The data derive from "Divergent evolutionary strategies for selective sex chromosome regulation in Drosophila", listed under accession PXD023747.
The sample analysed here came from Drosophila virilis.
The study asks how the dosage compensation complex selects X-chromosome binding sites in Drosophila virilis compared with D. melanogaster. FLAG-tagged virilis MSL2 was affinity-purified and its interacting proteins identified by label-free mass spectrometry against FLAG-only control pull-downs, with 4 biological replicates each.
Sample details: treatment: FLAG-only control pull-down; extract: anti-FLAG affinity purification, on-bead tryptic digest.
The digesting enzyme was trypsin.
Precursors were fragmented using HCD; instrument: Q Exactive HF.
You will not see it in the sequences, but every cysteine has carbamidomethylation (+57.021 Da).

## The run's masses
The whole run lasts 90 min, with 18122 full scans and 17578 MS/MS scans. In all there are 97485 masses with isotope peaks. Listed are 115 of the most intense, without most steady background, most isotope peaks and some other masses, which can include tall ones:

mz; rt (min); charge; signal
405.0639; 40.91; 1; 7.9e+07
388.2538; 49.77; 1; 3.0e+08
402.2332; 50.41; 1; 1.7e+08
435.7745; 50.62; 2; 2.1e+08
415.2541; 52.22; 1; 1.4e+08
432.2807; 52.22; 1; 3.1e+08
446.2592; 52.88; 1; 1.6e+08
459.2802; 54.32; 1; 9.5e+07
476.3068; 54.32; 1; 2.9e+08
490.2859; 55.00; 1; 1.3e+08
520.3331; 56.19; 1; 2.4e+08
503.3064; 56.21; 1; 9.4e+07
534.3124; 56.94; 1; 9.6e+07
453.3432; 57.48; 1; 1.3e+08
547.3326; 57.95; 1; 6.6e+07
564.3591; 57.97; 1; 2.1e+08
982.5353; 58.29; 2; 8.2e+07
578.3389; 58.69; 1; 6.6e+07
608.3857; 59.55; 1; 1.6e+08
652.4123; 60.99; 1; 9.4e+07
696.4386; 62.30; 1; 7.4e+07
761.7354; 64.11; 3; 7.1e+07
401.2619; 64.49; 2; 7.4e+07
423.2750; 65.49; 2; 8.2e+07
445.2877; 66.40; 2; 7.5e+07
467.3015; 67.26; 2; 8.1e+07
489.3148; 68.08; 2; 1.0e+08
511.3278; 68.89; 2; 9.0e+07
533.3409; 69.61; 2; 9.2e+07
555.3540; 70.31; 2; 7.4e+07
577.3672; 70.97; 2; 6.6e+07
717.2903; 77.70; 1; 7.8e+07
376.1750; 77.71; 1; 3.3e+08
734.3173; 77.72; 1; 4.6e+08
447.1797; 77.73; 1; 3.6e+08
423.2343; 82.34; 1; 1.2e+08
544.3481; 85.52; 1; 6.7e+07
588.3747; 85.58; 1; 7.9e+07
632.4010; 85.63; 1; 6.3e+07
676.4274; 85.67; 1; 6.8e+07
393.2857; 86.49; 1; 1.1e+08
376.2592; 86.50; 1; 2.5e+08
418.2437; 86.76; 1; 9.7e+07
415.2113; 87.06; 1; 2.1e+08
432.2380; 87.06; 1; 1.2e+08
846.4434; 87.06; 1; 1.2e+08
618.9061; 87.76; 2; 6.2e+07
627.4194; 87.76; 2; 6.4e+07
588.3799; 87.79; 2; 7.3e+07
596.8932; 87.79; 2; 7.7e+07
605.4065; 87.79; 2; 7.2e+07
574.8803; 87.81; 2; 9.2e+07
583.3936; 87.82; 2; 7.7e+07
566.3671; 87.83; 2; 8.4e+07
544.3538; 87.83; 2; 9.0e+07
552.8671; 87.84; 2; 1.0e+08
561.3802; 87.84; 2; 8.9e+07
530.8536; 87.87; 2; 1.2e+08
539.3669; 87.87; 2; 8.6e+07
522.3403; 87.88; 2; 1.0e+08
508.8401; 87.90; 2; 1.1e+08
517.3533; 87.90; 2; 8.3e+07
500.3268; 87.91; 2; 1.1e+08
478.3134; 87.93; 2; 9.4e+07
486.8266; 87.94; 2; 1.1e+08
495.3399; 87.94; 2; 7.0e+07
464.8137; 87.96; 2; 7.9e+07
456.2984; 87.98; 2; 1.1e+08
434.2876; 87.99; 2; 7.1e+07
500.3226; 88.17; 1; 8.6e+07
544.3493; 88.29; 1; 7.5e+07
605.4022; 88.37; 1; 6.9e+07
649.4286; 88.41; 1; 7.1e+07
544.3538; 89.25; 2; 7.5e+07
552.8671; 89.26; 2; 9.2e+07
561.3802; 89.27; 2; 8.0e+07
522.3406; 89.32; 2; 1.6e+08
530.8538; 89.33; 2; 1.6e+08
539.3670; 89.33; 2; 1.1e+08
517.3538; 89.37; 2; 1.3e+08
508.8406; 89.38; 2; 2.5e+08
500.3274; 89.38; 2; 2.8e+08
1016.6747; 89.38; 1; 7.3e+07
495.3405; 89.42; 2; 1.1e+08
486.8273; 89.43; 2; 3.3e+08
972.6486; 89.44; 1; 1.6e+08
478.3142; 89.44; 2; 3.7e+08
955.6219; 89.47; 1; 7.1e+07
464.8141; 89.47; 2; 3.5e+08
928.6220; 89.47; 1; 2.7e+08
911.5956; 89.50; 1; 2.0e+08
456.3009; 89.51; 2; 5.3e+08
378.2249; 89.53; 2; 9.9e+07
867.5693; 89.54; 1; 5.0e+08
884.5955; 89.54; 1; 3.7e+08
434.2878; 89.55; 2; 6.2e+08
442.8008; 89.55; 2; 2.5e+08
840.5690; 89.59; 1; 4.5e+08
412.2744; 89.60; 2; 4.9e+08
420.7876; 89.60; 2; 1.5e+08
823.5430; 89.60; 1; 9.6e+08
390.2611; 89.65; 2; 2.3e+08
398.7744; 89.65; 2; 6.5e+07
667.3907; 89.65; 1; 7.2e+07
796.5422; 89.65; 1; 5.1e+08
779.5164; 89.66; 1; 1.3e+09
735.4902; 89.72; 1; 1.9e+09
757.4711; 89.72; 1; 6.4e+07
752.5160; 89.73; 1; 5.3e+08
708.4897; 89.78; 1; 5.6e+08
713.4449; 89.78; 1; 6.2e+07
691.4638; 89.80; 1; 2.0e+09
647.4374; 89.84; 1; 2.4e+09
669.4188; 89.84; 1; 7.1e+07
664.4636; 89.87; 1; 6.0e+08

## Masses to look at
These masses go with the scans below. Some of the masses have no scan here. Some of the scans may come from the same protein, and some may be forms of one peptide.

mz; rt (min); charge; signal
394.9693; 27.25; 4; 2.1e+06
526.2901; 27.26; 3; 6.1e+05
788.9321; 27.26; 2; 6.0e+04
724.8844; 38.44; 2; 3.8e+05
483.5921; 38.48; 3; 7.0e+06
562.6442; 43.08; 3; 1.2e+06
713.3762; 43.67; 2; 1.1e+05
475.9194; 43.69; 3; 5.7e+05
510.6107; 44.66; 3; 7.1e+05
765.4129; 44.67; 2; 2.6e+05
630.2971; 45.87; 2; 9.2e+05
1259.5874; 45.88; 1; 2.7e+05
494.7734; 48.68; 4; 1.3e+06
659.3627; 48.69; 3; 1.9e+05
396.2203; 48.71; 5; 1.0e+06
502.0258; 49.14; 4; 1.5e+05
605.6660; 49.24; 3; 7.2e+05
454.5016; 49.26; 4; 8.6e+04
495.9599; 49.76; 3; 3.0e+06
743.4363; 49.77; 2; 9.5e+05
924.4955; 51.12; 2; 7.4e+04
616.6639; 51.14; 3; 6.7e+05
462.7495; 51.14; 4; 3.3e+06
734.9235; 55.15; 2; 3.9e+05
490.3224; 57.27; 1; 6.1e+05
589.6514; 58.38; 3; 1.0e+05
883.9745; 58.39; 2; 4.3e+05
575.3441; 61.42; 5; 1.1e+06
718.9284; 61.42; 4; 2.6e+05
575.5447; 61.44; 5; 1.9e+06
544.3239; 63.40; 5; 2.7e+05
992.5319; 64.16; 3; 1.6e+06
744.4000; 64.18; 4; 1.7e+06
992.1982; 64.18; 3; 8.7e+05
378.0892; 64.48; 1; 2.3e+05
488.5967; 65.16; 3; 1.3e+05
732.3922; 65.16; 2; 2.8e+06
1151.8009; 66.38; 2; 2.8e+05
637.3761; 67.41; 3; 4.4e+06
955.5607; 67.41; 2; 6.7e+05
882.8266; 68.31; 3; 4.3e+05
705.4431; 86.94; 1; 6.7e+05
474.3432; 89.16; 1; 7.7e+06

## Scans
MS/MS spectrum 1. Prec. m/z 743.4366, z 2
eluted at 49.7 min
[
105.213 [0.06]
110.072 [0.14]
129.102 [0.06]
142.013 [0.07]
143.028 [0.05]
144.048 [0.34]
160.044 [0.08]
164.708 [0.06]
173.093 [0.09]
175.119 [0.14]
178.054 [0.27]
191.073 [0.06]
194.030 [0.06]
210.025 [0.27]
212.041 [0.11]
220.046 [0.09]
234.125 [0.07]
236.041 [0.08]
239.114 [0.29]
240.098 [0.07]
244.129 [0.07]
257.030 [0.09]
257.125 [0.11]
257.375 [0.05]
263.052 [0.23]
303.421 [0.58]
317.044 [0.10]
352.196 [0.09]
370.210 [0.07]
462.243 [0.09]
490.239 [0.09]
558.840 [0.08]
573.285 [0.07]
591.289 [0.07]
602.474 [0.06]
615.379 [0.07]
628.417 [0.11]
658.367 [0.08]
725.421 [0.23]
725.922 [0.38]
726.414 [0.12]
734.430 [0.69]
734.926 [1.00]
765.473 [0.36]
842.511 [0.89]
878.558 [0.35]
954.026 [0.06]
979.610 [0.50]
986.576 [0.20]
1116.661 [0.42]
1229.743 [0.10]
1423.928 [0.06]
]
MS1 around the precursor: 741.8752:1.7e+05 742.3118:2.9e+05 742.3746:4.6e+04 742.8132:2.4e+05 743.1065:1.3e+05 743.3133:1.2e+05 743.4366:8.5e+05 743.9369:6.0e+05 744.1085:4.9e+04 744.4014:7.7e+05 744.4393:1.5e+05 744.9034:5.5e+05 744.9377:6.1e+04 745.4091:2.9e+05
Leading candidate: QQLHTLHQIVLR (very high)
Protein: Exosome complex component 10 homolog (Dvir\GJ23053, B4M173)
Annotated peaks: 734.926 precursor-NH3^2 | 734.430 precursor-H2O^2 | 979.610 y8 | 1116.661 y9 | 765.473 y6 | 878.558 y7 | 239.114 b2-H2O | 110.072 imm. H | 175.119 y1 | 257.125 b2 | 628.417 y5 | 1229.743 y10 | 352.196 b3-H2O | 490.239 b4-NH3 | 558.840 y9^2 | 370.210 b3 | 240.098 b2-NH3 | 591.289 b5-NH3 | 615.379 y10^2

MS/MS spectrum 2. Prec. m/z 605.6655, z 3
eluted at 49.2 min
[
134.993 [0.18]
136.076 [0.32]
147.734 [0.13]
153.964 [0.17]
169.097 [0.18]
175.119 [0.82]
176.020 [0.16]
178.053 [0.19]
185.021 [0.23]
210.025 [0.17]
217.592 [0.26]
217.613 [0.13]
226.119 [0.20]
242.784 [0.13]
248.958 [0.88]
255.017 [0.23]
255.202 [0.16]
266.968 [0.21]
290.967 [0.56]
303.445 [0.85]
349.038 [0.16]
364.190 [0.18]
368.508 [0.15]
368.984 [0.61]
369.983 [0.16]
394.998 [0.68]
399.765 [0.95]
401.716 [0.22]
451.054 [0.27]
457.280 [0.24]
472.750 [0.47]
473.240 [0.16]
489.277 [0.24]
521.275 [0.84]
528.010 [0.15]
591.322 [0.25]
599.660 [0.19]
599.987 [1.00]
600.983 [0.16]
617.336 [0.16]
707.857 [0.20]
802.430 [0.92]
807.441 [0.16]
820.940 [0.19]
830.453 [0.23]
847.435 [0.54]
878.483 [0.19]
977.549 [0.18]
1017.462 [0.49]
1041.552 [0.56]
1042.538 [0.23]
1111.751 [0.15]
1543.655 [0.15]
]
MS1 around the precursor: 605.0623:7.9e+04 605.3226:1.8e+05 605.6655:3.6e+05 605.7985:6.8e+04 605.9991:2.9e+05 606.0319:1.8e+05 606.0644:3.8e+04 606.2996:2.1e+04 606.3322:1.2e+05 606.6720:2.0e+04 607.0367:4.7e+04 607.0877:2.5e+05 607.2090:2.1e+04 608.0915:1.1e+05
Leading candidate: RQTASTQEDQLRLLR (high)
Protein: Exosome complex component 10 homolog (Dvir\GJ23053, B4M173)
Annotated peaks: 599.987 precursor-NH3^3 | 399.765 y6^2 | 175.119 y1 | 1017.462 b9 | 457.280 y7^2 | 707.857 b12^2 | 820.940 b14^2 | 599.660 precursor-H2O^3

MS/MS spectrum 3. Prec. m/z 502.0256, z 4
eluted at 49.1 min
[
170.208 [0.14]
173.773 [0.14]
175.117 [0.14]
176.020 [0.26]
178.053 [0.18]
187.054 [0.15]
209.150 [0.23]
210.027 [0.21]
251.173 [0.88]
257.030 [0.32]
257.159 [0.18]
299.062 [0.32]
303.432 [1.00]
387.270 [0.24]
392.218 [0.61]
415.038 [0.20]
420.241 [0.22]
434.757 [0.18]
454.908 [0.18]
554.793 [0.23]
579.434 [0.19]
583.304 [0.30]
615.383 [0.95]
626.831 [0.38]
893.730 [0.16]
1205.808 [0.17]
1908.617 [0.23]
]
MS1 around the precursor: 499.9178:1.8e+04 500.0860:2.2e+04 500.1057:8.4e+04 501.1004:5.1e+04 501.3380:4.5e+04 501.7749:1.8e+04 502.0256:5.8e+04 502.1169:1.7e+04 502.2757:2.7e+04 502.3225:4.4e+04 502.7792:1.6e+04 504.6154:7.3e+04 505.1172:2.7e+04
Leading candidate: RYTKPHIGPDSHLDLVR as its M+1 isotope (high)
Protein: Exosome complex component 10 homolog (Dvir\GJ23053, B4M173)
Annotated peaks: 615.383 y5 | 392.218 b6^2 | 626.831 b11^2 | 583.304 b10^2 | 387.270 y3 | 554.793 y10^2 | 420.241 y7^2 | 257.159 y2-NH3 | 175.117 y1

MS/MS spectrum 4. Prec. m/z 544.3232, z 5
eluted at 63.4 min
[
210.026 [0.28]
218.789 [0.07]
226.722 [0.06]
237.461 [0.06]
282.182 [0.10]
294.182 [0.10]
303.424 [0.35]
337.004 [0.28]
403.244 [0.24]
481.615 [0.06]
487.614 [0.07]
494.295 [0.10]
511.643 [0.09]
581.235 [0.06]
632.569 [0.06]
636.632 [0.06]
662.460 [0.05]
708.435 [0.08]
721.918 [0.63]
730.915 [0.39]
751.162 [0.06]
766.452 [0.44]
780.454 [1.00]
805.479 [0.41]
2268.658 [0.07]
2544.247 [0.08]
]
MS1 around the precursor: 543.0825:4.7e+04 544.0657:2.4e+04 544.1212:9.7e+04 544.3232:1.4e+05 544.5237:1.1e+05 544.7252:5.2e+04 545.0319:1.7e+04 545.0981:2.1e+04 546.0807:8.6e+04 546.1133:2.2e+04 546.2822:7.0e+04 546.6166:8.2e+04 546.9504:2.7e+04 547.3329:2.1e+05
Leading candidate: LQRPSKPRLEAPSVPLAAPTLSLFK as its M+1 isotope (high)
Protein: Exosome complex component 10 homolog (Dvir\GJ23053, B4M173)
Annotated peaks: 780.454 b14^2 | 721.918 b13-H2O^2 | 805.479 y7 | 730.915 b13^2 | 403.244 y7^2 | 494.295 y4 | 282.182 internal PLA | 294.182 y2 | 708.435 y6 | 487.614 b13^3

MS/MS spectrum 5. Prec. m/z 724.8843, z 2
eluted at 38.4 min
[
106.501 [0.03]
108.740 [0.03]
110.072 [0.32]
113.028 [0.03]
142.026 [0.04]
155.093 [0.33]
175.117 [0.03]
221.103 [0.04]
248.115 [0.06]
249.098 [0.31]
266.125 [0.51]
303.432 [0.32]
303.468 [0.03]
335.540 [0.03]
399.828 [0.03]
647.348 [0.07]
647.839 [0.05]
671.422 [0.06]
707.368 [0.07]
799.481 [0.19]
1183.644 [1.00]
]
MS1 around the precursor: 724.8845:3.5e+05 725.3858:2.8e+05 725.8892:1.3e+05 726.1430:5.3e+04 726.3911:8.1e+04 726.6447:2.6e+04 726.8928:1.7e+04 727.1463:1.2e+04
Leading candidate: HQPTADQPSLAKR (high)
Protein: Exosome complex component 10 homolog (Dvir\GJ23053, B4M173)
Annotated peaks: 1183.644 y11 | 266.125 b2 | 110.072 imm. H | 249.098 b2-NH3 | 799.481 y7 | 647.348 y12-H2O^2 | 671.422 y6 | 248.115 b2-H2O | 647.839 y12-NH3^2 | 175.117 y1

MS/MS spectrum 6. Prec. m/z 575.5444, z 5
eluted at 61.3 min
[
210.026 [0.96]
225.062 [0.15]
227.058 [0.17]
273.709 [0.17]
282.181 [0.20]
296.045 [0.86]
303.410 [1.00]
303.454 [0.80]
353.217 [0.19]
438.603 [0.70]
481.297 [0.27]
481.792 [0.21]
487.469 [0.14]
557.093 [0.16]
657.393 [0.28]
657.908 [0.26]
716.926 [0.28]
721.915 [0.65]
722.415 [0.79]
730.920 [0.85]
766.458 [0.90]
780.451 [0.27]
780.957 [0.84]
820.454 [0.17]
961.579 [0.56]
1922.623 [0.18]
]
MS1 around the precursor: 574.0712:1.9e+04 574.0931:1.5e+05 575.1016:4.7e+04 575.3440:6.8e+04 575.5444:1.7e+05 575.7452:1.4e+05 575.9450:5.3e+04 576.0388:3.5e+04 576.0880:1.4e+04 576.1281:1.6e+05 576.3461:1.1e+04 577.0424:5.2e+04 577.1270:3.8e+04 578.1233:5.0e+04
Leading candidate: LQRPSKPRLEAPSVPLAAPTLSLFKR as its M+1 isotope (low)
Protein: Exosome complex component 10 homolog (Dvir\GJ23053, B4M173), if the peptide is right
Annotated peaks: 730.920 b13^2 | 780.957 b14^2+i | 722.415 b13-NH3^2 | 438.603 y12^3 | 721.915 b13-H2O^2 | 961.579 y8 | 657.393 y12^2 | 481.297 y8^2 | 780.451 b14^2 | 282.181 internal PLA | 353.217 internal PLAA

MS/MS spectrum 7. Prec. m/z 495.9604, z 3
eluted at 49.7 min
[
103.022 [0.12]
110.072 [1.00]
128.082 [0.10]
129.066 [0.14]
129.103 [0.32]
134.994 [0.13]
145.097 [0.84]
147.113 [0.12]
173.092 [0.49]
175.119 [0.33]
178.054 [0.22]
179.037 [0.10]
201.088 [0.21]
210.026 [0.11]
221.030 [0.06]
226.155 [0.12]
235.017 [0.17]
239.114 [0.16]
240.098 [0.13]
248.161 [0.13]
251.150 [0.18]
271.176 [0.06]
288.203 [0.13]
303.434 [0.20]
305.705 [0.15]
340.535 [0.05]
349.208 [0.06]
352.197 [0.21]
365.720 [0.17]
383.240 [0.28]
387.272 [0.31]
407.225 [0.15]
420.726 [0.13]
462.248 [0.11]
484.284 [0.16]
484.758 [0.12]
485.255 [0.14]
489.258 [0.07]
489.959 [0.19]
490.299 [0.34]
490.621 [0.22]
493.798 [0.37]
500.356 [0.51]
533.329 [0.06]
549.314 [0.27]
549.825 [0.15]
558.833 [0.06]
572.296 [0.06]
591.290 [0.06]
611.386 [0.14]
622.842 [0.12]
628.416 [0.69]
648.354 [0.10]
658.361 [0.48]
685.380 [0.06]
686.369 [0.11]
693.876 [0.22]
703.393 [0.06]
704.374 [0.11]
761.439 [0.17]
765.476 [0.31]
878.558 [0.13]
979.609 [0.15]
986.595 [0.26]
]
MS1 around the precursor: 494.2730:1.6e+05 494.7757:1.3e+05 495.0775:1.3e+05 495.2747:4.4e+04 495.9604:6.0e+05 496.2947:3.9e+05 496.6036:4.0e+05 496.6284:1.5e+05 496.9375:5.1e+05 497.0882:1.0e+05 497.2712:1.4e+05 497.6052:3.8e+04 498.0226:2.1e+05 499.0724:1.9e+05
The same neutral mass as scan 1, in a different charge state and at about the same time. Shared peaks include that scan's y1, y5, y6, y7, y8 and y9^2.
Leading candidate: QQLHTLHQIVLR (very high)
Protein: Exosome complex component 10 homolog (Dvir\GJ23053, B4M173)
Annotated peaks: 110.072 imm. H | 628.416 y5 | 500.356 y4 | 490.299 y8^2 | 175.119 y1 | 387.272 y3 | 765.476 y6 | 383.240 y6^2 | 352.197 b3-H2O | 489.959 precursor-H2O^3 | 251.150 internal LH | 239.114 b2-H2O | 549.825 y9-H2O^2 | 979.609 y8 | 611.386 y5-NH3 | 485.255 b8-NH3^2 | 288.203 y2 | 240.098 b2-NH3 | 878.558 y7 | 420.726 b7-H2O^2 | 484.758 b8-H2O^2 | 704.374 b6-NH3 | 489.258 b4-H2O | 591.290 b5-NH3 | 558.833 y9^2 | 271.176 y2-NH3 | 703.393 b6-H2O

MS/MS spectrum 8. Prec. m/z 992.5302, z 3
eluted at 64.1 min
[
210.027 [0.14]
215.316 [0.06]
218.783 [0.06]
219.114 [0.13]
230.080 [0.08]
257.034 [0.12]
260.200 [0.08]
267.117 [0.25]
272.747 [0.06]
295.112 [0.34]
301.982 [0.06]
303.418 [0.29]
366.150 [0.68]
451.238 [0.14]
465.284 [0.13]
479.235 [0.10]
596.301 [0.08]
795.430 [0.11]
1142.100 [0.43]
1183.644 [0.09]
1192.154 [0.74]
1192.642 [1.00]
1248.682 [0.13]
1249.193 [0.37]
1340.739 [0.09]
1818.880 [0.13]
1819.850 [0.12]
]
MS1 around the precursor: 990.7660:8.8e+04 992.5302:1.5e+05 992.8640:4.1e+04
Leading candidate: YMAILPLMQQQKIEQTAKENNELLK as its M+1 isotope (low)
Protein: Exosome complex component 10 homolog (Dvir\GJ23053, B4M173), if the peptide is right
Annotated peaks: 1192.154 y20^2 | 366.150 b3 | 1249.193 y21^2+i | 295.112 b2 | 267.117 a2 | 451.238 a4 | 1248.682 y21^2 | 479.235 b4 | 1183.644 y20-NH3^2 | 1340.739 y23^2 | 260.200 y2

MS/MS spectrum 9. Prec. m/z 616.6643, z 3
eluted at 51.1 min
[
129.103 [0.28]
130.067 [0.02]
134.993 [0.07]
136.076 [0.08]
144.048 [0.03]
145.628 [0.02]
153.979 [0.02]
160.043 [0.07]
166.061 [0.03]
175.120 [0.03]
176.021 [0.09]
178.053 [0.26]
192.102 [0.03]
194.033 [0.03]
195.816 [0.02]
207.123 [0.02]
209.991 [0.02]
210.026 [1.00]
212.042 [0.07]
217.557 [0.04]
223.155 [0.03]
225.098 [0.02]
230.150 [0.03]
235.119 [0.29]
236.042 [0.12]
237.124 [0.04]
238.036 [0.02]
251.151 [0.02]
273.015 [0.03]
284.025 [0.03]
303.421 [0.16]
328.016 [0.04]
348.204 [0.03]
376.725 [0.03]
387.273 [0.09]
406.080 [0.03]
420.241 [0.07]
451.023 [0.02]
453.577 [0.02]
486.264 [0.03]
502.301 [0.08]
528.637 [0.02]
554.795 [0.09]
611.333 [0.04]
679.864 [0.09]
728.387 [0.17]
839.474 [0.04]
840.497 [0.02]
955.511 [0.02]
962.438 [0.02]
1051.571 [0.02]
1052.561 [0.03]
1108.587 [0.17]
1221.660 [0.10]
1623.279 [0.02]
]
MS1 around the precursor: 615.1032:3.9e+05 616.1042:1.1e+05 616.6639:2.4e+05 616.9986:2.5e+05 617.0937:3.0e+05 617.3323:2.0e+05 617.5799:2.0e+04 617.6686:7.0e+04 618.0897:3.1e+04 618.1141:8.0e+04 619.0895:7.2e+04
Leading candidate: YTKPHIGPDSHLDLVR (very high)
Protein: Exosome complex component 10 homolog (Dvir\GJ23053, B4M173)
Annotated peaks: 1108.587 y10 | 728.387 y13^2 | 1221.660 y11 | 679.864 y12^2 | 554.795 y10^2 | 387.273 y3 | 502.301 y4 | 136.076 imm. Y | 420.241 y7^2 | 839.474 y7 | 611.333 y11^2 | 237.124 a2 | 175.120 y1 | 348.204 internal PHI | 376.725 y6^2 | 1051.571 y9

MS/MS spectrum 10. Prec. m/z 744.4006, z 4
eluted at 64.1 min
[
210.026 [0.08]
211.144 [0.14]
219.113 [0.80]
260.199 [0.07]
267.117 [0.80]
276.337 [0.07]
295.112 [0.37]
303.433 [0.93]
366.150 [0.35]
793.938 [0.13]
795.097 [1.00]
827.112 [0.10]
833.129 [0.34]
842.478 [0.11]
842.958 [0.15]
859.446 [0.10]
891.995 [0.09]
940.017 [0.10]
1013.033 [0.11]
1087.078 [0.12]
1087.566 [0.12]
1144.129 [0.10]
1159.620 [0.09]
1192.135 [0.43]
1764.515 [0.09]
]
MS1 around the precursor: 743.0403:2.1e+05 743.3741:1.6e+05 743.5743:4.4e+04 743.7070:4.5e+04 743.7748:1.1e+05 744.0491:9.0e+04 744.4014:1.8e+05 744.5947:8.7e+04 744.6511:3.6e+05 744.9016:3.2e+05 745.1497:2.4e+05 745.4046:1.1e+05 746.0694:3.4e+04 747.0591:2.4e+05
Leading candidate: YMAILPLMQQQKIEQTAKENNELLK (high)
Protein: Exosome complex component 10 homolog (Dvir\GJ23053, B4M173)
Annotated peaks: 795.097 y20^3 | 267.117 a2 | 1192.135 y20^2 | 295.112 b2 | 366.150 b3 | 211.144 internal LP | 1087.078 y18^2 | 1013.033 y17-NH3^2 | 859.446 y7 | 1159.620 y10 | 260.199 y2

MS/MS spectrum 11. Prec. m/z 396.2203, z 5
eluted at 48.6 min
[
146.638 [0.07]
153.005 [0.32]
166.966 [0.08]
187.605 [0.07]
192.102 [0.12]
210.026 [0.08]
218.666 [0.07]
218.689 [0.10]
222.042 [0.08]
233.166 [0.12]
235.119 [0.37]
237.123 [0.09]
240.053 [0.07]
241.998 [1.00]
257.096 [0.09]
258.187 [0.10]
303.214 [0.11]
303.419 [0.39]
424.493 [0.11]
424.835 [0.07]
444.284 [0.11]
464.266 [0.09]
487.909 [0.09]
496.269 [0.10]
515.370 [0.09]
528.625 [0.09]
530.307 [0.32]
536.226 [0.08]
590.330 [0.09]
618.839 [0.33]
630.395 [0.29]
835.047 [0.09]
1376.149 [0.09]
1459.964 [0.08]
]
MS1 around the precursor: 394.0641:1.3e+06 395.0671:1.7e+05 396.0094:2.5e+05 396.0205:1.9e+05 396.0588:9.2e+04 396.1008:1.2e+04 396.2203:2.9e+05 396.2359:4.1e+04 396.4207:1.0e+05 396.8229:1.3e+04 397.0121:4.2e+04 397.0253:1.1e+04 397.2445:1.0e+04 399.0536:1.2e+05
Leading candidate: YTKPHIGPDSHLDLVRK as its M+1 isotope (high)
Protein: Exosome complex component 10 homolog (Dvir\GJ23053, B4M173)
Annotated peaks: 618.839 y11^2 | 630.395 y5 | 303.214 y2 | 258.187 y4^2 | 528.625 y14^3 | 237.123 a2 | 515.370 y4 | 590.330 y10^2 | 487.909 b13^3

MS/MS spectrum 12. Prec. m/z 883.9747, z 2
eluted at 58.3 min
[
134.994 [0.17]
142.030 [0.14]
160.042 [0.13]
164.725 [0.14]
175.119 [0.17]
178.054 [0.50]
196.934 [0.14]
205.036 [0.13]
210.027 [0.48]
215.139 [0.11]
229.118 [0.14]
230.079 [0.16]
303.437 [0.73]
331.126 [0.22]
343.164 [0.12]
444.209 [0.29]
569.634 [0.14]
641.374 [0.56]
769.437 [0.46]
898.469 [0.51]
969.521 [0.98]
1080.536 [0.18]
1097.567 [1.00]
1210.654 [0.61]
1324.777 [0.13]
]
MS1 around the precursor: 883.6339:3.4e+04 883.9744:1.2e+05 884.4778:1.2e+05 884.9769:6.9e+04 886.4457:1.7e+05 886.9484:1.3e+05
Leading candidate: LTNDLLQAEQGPQALR (very high)
Protein: Exosome complex component 10 homolog (Dvir\GJ23053, B4M173)
Annotated peaks: 1097.567 y10 | 969.521 y9 | 1210.654 y11 | 641.374 y6 | 898.469 y8 | 769.437 y7 | 444.209 b4 | 331.126 internal TND | 1080.536 y10-NH3 | 175.119 y1 | 230.079 internal ND | 229.118 internal DL | 343.164 internal NDL | 215.139 b2

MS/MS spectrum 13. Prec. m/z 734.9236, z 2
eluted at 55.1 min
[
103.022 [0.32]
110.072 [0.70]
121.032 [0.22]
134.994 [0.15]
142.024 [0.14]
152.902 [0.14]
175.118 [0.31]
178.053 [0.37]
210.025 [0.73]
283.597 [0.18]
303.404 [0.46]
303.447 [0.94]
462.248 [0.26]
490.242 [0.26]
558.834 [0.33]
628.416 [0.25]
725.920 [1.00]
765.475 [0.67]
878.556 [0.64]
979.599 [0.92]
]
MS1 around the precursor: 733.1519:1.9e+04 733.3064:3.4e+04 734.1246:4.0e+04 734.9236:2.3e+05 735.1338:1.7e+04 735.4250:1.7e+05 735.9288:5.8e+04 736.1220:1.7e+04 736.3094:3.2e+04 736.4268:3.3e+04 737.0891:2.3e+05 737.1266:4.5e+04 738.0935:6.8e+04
Compared with scan 1, the neutral mass is about 17.03 Da lighter. Shared peaks include scan 1's y1, y5, y6, y7, y8 and y9^2.
Leading candidate: (pyro)-QQLHTLHQIVLR (very high)
Protein: Exosome complex component 10 homolog (Dvir\GJ23053, B4M173)
Annotated peaks: 725.920 precursor-H2O^2 | 979.599 y8 | 110.072 imm. H | 765.475 y6 | 878.556 y7 | 558.834 y9^2 | 175.118 y1 | 462.248 a4 | 490.242 b4 | 628.416 y5

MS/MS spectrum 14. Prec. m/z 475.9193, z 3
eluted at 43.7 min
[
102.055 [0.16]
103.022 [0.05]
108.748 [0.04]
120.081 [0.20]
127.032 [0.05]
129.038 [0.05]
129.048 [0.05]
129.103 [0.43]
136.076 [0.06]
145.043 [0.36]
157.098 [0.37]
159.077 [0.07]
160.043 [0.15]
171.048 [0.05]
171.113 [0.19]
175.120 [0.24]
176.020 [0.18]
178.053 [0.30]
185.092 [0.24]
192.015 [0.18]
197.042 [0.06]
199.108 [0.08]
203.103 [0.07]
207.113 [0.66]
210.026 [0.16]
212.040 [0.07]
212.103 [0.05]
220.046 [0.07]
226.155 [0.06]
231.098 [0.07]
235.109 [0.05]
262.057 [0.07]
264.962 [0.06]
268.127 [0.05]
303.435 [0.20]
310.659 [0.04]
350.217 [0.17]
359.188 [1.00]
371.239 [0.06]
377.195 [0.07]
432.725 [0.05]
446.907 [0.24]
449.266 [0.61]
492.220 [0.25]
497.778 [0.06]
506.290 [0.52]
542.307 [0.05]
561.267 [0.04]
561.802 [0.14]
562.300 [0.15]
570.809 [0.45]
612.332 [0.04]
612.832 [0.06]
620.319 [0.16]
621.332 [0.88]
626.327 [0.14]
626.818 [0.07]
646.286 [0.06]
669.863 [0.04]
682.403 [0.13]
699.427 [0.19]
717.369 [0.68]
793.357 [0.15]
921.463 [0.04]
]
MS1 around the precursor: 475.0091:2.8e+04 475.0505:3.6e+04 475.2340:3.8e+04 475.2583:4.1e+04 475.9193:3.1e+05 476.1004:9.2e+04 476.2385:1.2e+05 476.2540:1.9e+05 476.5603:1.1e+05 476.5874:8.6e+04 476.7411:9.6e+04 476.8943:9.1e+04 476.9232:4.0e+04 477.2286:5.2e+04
Leading candidate: SPTENPTPALSRR (very high)
Protein: Exosome complex component 10 homolog (Dvir\GJ23053, B4M173)
Annotated peaks: 621.332 y11^2 | 449.266 y8^2 | 506.290 y9^2 | 570.809 y10^2 | 157.098 a2 | 185.092 b2 | 175.120 y1 | 446.907 y12^3 | 699.427 y6 | 350.217 y6^2 | 102.055 imm. E | 562.300 y10-NH3^2 | 626.327 b12^2 | 561.802 y10-H2O^2 | 682.403 y6-NH3 | 612.832 y11-H2O^2+i | 497.778 y9-NH3^2 | 268.127 b3-H2O | 612.332 y11-H2O^2 | 669.863 y12^2

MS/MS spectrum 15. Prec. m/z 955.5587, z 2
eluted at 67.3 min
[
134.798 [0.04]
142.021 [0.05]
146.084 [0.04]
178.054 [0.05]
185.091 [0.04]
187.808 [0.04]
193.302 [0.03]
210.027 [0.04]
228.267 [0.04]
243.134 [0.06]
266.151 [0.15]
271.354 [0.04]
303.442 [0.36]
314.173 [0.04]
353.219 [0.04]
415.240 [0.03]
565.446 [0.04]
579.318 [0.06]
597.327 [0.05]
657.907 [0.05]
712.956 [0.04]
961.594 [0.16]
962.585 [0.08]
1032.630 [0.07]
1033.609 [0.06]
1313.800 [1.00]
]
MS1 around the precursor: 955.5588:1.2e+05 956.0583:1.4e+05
Leading candidate: LEAPSVPLAAPTLSLFKR (high)
Protein: Exosome complex component 10 homolog (Dvir\GJ23053, B4M173)
Annotated peaks: 1313.800 y12 | 961.594 y8 | 1032.630 y9 | 579.318 b6-H2O | 243.134 b2 | 597.327 b6 | 314.173 b3 | 353.219 internal PLAA

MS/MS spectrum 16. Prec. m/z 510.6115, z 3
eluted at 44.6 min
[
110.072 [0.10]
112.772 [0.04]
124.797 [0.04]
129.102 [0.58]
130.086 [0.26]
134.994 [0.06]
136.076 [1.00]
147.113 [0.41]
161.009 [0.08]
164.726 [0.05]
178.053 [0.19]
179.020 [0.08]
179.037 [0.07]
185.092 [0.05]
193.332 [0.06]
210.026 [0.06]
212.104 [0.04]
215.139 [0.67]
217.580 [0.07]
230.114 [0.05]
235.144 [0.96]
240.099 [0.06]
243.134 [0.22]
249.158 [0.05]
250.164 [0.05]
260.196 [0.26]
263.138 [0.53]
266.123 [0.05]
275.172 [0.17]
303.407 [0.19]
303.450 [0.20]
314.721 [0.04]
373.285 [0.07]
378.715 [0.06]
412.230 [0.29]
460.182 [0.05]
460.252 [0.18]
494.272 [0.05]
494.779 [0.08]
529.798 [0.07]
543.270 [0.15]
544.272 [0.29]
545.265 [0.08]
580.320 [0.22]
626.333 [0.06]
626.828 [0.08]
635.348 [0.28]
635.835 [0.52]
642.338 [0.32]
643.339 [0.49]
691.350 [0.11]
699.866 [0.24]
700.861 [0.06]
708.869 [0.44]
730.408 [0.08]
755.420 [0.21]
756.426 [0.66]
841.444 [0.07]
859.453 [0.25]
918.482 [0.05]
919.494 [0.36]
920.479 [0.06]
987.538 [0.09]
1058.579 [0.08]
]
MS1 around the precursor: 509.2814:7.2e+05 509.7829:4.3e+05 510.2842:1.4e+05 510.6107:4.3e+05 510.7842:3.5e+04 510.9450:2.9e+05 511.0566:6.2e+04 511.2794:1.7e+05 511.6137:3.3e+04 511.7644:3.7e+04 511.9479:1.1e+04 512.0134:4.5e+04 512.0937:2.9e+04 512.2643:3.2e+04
Leading candidate: IEQTAKENNELLK (very high)
Protein: Exosome complex component 10 homolog (Dvir\GJ23053, B4M173)
Annotated peaks: 215.139 a2 | 129.102 y1-H2O | 635.835 y11-NH3^2 | 708.869 y12^2 | 147.113 y1 | 635.348 y11-H2O^2 | 130.086 y1-NH3 | 260.196 y2 | 859.453 y7 | 699.866 y12-H2O^2 | 580.320 y10^2 | 243.134 b2 | 543.270 b5 | 987.538 y8 | 730.408 y6 | 1058.579 y9 | 529.798 y9^2 | 373.285 y3 | 841.444 y7-H2O | 494.272 y8^2

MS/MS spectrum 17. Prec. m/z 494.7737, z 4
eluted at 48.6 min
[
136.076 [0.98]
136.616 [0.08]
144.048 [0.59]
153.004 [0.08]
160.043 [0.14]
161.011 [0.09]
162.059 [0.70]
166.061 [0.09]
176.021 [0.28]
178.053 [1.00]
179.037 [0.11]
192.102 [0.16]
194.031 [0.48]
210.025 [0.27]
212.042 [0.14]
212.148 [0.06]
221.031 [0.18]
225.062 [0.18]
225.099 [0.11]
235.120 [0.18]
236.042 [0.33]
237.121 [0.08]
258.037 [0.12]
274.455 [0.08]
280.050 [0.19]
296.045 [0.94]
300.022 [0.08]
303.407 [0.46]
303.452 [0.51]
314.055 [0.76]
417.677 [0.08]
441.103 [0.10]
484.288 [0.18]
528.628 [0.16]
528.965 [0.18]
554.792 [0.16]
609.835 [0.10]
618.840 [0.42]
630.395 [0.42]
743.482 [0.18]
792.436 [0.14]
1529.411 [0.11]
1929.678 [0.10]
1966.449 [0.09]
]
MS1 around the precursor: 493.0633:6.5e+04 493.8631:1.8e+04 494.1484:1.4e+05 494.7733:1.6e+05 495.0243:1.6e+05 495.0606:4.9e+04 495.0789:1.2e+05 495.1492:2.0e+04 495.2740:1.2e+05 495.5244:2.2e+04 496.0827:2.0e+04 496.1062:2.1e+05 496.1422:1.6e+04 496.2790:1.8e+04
Against scan 9, this peptide measures about 128.09 Da heavier. Moved by the same mass, divided by the ion's charge: scan 9's y4 to 630.395 (y5 here), y7^2 to 484.288 (y8^2 here), y10^2 to 618.840 (y11^2 here), y13^2 to 792.436 (y14^2 here).
Leading candidate: YTKPHIGPDSHLDLVRK (high)
Protein: Exosome complex component 10 homolog (Dvir\GJ23053, B4M173)
Annotated peaks: 136.076 imm. Y | 630.395 y5 | 618.840 y11^2 | 484.288 y8^2 | 743.482 y6 | 528.965 y14^3+i | 528.628 y14^3 | 792.436 y14^2 | 609.835 y11-H2O^2 | 237.121 a2

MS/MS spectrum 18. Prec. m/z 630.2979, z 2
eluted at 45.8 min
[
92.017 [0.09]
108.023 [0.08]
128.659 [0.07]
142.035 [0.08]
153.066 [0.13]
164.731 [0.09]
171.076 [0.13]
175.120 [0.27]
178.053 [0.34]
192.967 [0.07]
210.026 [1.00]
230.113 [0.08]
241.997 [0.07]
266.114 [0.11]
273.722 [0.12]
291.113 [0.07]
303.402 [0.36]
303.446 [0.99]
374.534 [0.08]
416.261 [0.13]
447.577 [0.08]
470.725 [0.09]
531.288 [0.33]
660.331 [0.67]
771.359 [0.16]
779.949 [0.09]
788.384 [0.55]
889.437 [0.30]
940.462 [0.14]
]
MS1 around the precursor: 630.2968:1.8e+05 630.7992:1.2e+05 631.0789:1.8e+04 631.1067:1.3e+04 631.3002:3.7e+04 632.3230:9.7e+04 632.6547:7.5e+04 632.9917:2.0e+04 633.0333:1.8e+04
Leading candidate: (pyro)-QTASTQEDQLR (very high)
Protein: Exosome complex component 10 homolog (Dvir\GJ23053, B4M173)
Annotated peaks: 660.331 y5 | 788.384 y6 | 531.288 y4 | 889.437 y7 | 175.120 y1 | 771.359 y6-NH3 | 416.261 y3 | 266.114 b3-H2O

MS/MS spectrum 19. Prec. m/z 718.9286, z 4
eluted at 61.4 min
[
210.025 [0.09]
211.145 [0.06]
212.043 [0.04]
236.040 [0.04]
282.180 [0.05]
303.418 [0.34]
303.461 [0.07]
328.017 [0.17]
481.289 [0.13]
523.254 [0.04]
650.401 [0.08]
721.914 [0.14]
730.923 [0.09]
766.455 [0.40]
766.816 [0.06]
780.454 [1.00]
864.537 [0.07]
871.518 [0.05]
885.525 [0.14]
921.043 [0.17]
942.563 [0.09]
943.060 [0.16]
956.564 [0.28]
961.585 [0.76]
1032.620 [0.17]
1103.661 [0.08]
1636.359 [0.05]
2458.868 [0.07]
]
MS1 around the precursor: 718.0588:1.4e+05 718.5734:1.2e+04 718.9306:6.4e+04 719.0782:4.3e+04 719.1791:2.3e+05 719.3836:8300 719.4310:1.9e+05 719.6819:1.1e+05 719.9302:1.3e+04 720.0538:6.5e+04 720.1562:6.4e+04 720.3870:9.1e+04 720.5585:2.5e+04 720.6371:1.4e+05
Leading candidate: LQRPSKPRLEAPSVPLAAPTLSLFKR (high)
Protein: Exosome complex component 10 homolog (Dvir\GJ23053, B4M173)
Annotated peaks: 780.454 b14^2 | 961.585 y8 | 956.564 b18^2 | 1032.620 y9 | 921.043 b17^2 | 721.914 b13-H2O^2 | 885.525 b16^2 | 730.923 b13^2 | 650.401 y5 | 1103.661 y10 | 864.537 y7 | 211.145 internal PL | 282.180 internal PLA

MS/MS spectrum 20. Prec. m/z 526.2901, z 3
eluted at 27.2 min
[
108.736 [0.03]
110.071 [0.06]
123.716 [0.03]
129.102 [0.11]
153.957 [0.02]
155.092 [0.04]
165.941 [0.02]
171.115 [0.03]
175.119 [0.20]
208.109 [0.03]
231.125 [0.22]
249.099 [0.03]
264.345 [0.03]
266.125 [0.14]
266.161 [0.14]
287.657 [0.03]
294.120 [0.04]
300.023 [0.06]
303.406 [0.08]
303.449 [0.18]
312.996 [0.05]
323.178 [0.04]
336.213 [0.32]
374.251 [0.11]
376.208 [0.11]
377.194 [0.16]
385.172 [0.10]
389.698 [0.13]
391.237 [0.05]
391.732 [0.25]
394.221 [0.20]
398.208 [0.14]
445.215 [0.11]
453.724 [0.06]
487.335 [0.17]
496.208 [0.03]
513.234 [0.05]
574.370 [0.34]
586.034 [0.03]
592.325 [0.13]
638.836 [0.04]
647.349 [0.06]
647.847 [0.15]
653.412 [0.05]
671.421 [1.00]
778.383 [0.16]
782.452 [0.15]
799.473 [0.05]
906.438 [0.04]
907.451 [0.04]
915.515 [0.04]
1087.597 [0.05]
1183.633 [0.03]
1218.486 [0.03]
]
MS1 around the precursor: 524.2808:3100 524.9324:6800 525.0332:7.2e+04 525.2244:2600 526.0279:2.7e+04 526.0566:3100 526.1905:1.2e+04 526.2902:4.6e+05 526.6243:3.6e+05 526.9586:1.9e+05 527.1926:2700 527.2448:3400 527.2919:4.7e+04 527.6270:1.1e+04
Compared with scan 5, this peptide measures about 128.09 Da heavier. Shared peaks include scan 5's y1, y6, y7 and y11. Moved by the same mass: scan 5's b2 to 394.221 (b3 here).
Leading candidate: KHQPTADQPSLAKR (very high)
Protein: Exosome complex component 10 homolog (Dvir\GJ23053, B4M173)
Annotated peaks: 671.421 y6 | 574.370 y5 | 336.213 y6^2 | 391.732 y7-NH3^2 | 175.119 y1 | 394.221 b3 | 487.335 y4 | 377.194 b3-NH3 | 778.383 b7 | 782.452 y7-NH3 | 647.847 y12-NH3^2 | 266.125 internal HQ | 266.161 b2 | 592.325 b5 | 389.698 b7^2 | 376.208 b3-H2O | 445.215 b8-NH3^2 | 374.251 y3 | 385.172 internal PTAD | 647.349 y12-H2O^2 | 110.071 imm. H | 453.724 b8^2 | 391.237 y7-H2O^2 | 799.473 y7 | 653.412 y6-H2O | 513.234 internal PTADQ | 323.178 b6-H2O^2 | 906.438 b8 | 1183.633 y11 | 287.657 b5-H2O^2

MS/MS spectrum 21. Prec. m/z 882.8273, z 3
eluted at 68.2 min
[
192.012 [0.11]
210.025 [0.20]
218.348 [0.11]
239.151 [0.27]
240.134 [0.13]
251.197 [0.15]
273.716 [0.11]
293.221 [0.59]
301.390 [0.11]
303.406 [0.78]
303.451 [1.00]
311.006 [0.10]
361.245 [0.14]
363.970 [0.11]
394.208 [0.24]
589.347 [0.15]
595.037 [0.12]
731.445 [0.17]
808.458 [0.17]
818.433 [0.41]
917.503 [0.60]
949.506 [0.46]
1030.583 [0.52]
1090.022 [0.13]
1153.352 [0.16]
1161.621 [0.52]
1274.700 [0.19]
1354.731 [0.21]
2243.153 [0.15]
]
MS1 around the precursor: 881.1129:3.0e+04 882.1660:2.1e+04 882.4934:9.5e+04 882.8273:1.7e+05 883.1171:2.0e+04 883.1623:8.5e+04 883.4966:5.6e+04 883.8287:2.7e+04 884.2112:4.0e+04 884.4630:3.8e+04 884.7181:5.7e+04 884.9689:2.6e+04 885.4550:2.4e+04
Leading candidate: QKPLLPAPPAQTELMLVDNVETLK as its M+1 isotope (high)
Protein: Exosome complex component 10 homolog (Dvir\GJ23053, B4M173)
Annotated peaks: 917.503 y8 | 1030.583 y9 | 1161.621 y10 | 949.506 y17^2 | 818.433 y7 | 239.151 b2-H2O | 394.208 internal PPAQ | 1354.731 b13-NH3 | 1274.700 y11 | 731.445 b7-NH3 | 808.458 b15^2 | 589.347 y5 | 361.245 y3 | 240.134 b2-NH3

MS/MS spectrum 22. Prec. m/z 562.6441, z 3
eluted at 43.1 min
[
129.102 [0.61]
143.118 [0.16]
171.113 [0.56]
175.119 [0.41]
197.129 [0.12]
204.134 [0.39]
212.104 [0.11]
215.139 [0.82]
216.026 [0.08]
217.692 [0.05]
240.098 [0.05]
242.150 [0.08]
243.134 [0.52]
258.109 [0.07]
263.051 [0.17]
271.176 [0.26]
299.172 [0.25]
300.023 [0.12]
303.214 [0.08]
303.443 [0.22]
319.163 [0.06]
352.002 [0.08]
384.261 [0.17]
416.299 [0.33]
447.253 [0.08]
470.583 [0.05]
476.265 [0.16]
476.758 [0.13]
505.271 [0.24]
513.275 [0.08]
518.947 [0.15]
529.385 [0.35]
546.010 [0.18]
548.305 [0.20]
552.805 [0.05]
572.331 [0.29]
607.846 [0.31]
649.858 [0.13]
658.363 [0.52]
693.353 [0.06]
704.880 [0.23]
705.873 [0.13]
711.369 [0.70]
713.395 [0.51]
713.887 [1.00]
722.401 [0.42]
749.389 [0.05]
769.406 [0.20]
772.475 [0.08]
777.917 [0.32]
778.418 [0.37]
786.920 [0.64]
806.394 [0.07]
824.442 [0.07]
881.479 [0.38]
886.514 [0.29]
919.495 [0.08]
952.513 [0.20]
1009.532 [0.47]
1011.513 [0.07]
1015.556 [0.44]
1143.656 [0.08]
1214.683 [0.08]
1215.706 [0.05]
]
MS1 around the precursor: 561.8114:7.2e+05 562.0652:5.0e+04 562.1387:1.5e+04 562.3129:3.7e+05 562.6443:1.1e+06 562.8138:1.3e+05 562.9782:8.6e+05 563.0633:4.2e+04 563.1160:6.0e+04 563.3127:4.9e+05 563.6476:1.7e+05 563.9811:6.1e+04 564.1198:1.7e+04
Against scan 16, the neutral mass is about 156.10 Da heavier. The peaks in common include that scan's b2. Shifted by that mass: that scan's y1 to 303.214 (y2 here), y2 to 416.299 (y3 here), y3 to 529.385 (y4 here), y6 to 886.514 (y7 here), y7 to 1015.556 (y8 here).
Leading candidate: IEQTAKENNELLKR (very high)
Protein: Exosome complex component 10 homolog (Dvir\GJ23053, B4M173)
Annotated peaks: 713.887 y12-NH3^2 | 215.139 a2 | 786.920 y13^2 | 243.134 b2 | 658.363 y11^2 | 713.395 y12-H2O^2 | 1015.556 y8 | 722.401 y12^2 | 175.119 y1 | 778.418 y13-NH3^2 | 529.385 y4 | 416.299 y3 | 777.917 y13-H2O^2 | 607.846 y10^2 | 572.331 y9^2 | 886.514 y7 | 649.858 y11-NH3^2 | 303.214 y2 | 1214.683 y10 | 772.475 y6 | 1143.656 y9 | 258.109 internal EQ | 240.098 internal EQ-H2O

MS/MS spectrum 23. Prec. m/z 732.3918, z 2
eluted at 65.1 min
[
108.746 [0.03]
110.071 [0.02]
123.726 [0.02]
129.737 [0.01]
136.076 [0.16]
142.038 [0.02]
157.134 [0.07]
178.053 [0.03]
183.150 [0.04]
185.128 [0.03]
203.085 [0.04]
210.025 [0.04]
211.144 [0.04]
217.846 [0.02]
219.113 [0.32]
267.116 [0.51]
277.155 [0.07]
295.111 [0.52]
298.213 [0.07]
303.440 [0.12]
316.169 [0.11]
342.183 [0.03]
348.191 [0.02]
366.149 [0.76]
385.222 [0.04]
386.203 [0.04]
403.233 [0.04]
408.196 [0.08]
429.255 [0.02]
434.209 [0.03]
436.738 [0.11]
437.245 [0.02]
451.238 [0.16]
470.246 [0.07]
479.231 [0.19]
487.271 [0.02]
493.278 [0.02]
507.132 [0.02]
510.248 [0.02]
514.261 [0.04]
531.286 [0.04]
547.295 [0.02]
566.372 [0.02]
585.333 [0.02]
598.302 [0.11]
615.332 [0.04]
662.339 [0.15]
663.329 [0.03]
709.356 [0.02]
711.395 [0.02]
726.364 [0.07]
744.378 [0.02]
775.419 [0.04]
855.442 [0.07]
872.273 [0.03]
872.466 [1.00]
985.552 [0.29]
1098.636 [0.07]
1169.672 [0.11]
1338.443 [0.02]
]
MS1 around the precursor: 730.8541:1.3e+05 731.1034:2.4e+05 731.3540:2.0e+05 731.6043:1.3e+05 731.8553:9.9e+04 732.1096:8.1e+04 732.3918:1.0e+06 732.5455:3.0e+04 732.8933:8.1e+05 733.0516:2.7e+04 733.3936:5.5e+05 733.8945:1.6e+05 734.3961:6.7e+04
Against scan 10, this peptide measures about 1510.80 Da lighter. Recurring here: scan 10's b2 and b3. Moved by the same mass, divided by the ion's charge: scan 10's y20^2 to 436.738 (y7^2 here).
Leading candidate: YMAILPLMQQQK (very high)
Protein: Exosome complex component 10 homolog (Dvir\GJ23053, B4M173)
Annotated peaks: 872.466 y7 | 366.149 b3 | 295.111 b2 | 267.116 a2 | 985.552 y8 | 479.231 b4 | 136.076 imm. Y | 451.238 a4 | 1169.672 y10 | 436.738 y7^2 | 316.169 internal MAI | 598.302 internal PLMQQ | 855.442 y7-NH3 | 470.246 internal PLMQ | 1098.636 y9 | 298.213 internal AIL | 726.364 internal PLMQQQ | 157.134 internal AI-CO | 211.144 internal LP | 203.085 internal MA | 385.222 y3-H2O | 775.419 y6 | 183.150 internal LP-CO | 531.286 y4 | 403.233 y3 | 514.261 y4-NH3 | 386.203 y3-NH3 | 342.183 internal PLM | 185.128 internal AI | 429.255 internal MAIL | 493.278 y8^2 | 585.333 y10^2

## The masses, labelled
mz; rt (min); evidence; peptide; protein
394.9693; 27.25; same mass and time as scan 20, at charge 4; KHQPTADQPSLAKR; Exosome complex component 10 homolog (B4M173)
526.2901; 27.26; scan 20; KHQPTADQPSLAKR; Exosome complex component 10 homolog (B4M173)
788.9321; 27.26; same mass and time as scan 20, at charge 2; KHQPTADQPSLAKR; Exosome complex component 10 homolog (B4M173)
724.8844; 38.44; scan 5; HQPTADQPSLAKR; Exosome complex component 10 homolog (B4M173)
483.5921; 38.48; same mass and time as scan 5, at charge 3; HQPTADQPSLAKR; Exosome complex component 10 homolog (B4M173)
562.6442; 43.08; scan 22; IEQTAKENNELLKR; Exosome complex component 10 homolog (B4M173)
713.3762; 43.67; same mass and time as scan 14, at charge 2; SPTENPTPALSRR; Exosome complex component 10 homolog (B4M173)
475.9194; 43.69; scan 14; SPTENPTPALSRR; Exosome complex component 10 homolog (B4M173)
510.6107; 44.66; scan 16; IEQTAKENNELLK; Exosome complex component 10 homolog (B4M173)
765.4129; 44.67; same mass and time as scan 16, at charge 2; IEQTAKENNELLK; Exosome complex component 10 homolog (B4M173)
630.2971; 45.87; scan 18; (pyro)-QTASTQEDQLR; Exosome complex component 10 homolog (B4M173)
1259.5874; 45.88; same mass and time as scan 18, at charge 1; (pyro)-QTASTQEDQLR; Exosome complex component 10 homolog (B4M173)
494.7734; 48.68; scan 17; YTKPHIGPDSHLDLVRK; Exosome complex component 10 homolog (B4M173)
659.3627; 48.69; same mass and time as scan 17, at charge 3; YTKPHIGPDSHLDLVRK; Exosome complex component 10 homolog (B4M173)
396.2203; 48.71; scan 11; YTKPHIGPDSHLDLVRK as its M+1 isotope; Exosome complex component 10 homolog (B4M173)
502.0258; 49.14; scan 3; RYTKPHIGPDSHLDLVR as its M+1 isotope; Exosome complex component 10 homolog (B4M173)
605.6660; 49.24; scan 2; RQTASTQEDQLRLLR; Exosome complex component 10 homolog (B4M173)
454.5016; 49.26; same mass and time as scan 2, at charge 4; RQTASTQEDQLRLLR; Exosome complex component 10 homolog (B4M173)
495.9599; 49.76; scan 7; QQLHTLHQIVLR; Exosome complex component 10 homolog (B4M173)
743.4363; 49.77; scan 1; QQLHTLHQIVLR; Exosome complex component 10 homolog (B4M173)
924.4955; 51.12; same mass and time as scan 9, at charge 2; YTKPHIGPDSHLDLVR; Exosome complex component 10 homolog (B4M173)
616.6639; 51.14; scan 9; YTKPHIGPDSHLDLVR; Exosome complex component 10 homolog (B4M173)
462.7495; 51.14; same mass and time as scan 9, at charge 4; YTKPHIGPDSHLDLVR; Exosome complex component 10 homolog (B4M173)
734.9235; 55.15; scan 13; (pyro)-QQLHTLHQIVLR; Exosome complex component 10 homolog (B4M173)
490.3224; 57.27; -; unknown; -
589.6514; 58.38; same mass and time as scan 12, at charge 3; LTNDLLQAEQGPQALR; Exosome complex component 10 homolog (B4M173)
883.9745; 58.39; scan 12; LTNDLLQAEQGPQALR; Exosome complex component 10 homolog (B4M173)
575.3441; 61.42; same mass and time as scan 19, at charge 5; LQRPSKPRLEAPSVPLAAPTLSLFKR; Exosome complex component 10 homolog (B4M173)
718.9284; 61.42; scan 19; LQRPSKPRLEAPSVPLAAPTLSLFKR; Exosome complex component 10 homolog (B4M173)
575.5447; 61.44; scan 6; LQRPSKPRLEAPSVPLAAPTLSLFKR as its M+1 isotope (uncertain); Exosome complex component 10 homolog (B4M173), if the peptide is right
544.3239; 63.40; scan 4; LQRPSKPRLEAPSVPLAAPTLSLFK as its M+1 isotope; Exosome complex component 10 homolog (B4M173)
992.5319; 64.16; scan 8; YMAILPLMQQQKIEQTAKENNELLK as its M+1 isotope (uncertain); Exosome complex component 10 homolog (B4M173), if the peptide is right
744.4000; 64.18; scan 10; YMAILPLMQQQKIEQTAKENNELLK; Exosome complex component 10 homolog (B4M173)
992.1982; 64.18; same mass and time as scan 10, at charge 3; YMAILPLMQQQKIEQTAKENNELLK; Exosome complex component 10 homolog (B4M173)
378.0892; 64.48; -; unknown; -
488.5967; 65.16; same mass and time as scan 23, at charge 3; YMAILPLMQQQK; Exosome complex component 10 homolog (B4M173)
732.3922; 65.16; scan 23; YMAILPLMQQQK; Exosome complex component 10 homolog (B4M173)
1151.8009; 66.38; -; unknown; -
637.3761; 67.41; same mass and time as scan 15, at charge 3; LEAPSVPLAAPTLSLFKR; Exosome complex component 10 homolog (B4M173)
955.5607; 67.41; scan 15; LEAPSVPLAAPTLSLFKR; Exosome complex component 10 homolog (B4M173)
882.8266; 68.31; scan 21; QKPLLPAPPAQTELMLVDNVETLK as its M+1 isotope; Exosome complex component 10 homolog (B4M173)
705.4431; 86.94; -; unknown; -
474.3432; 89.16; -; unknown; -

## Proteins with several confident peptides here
- Scans 1, 2, 3, 4, 5, 7, 9, 10, 11, 12, 13, 14, 15, 16, 17, 18, 19, 20, 21, 22 and 23: 18 peptides of Exosome complex component 10 homolog (Dvir\GJ23053, B4M173). These scans cover residues 261-284, 437-452, 465-482, 549-560, 622-661, 676-701, 738-751 and 799-811 of its 904 residues. Scans 6 and 8 may belong here too.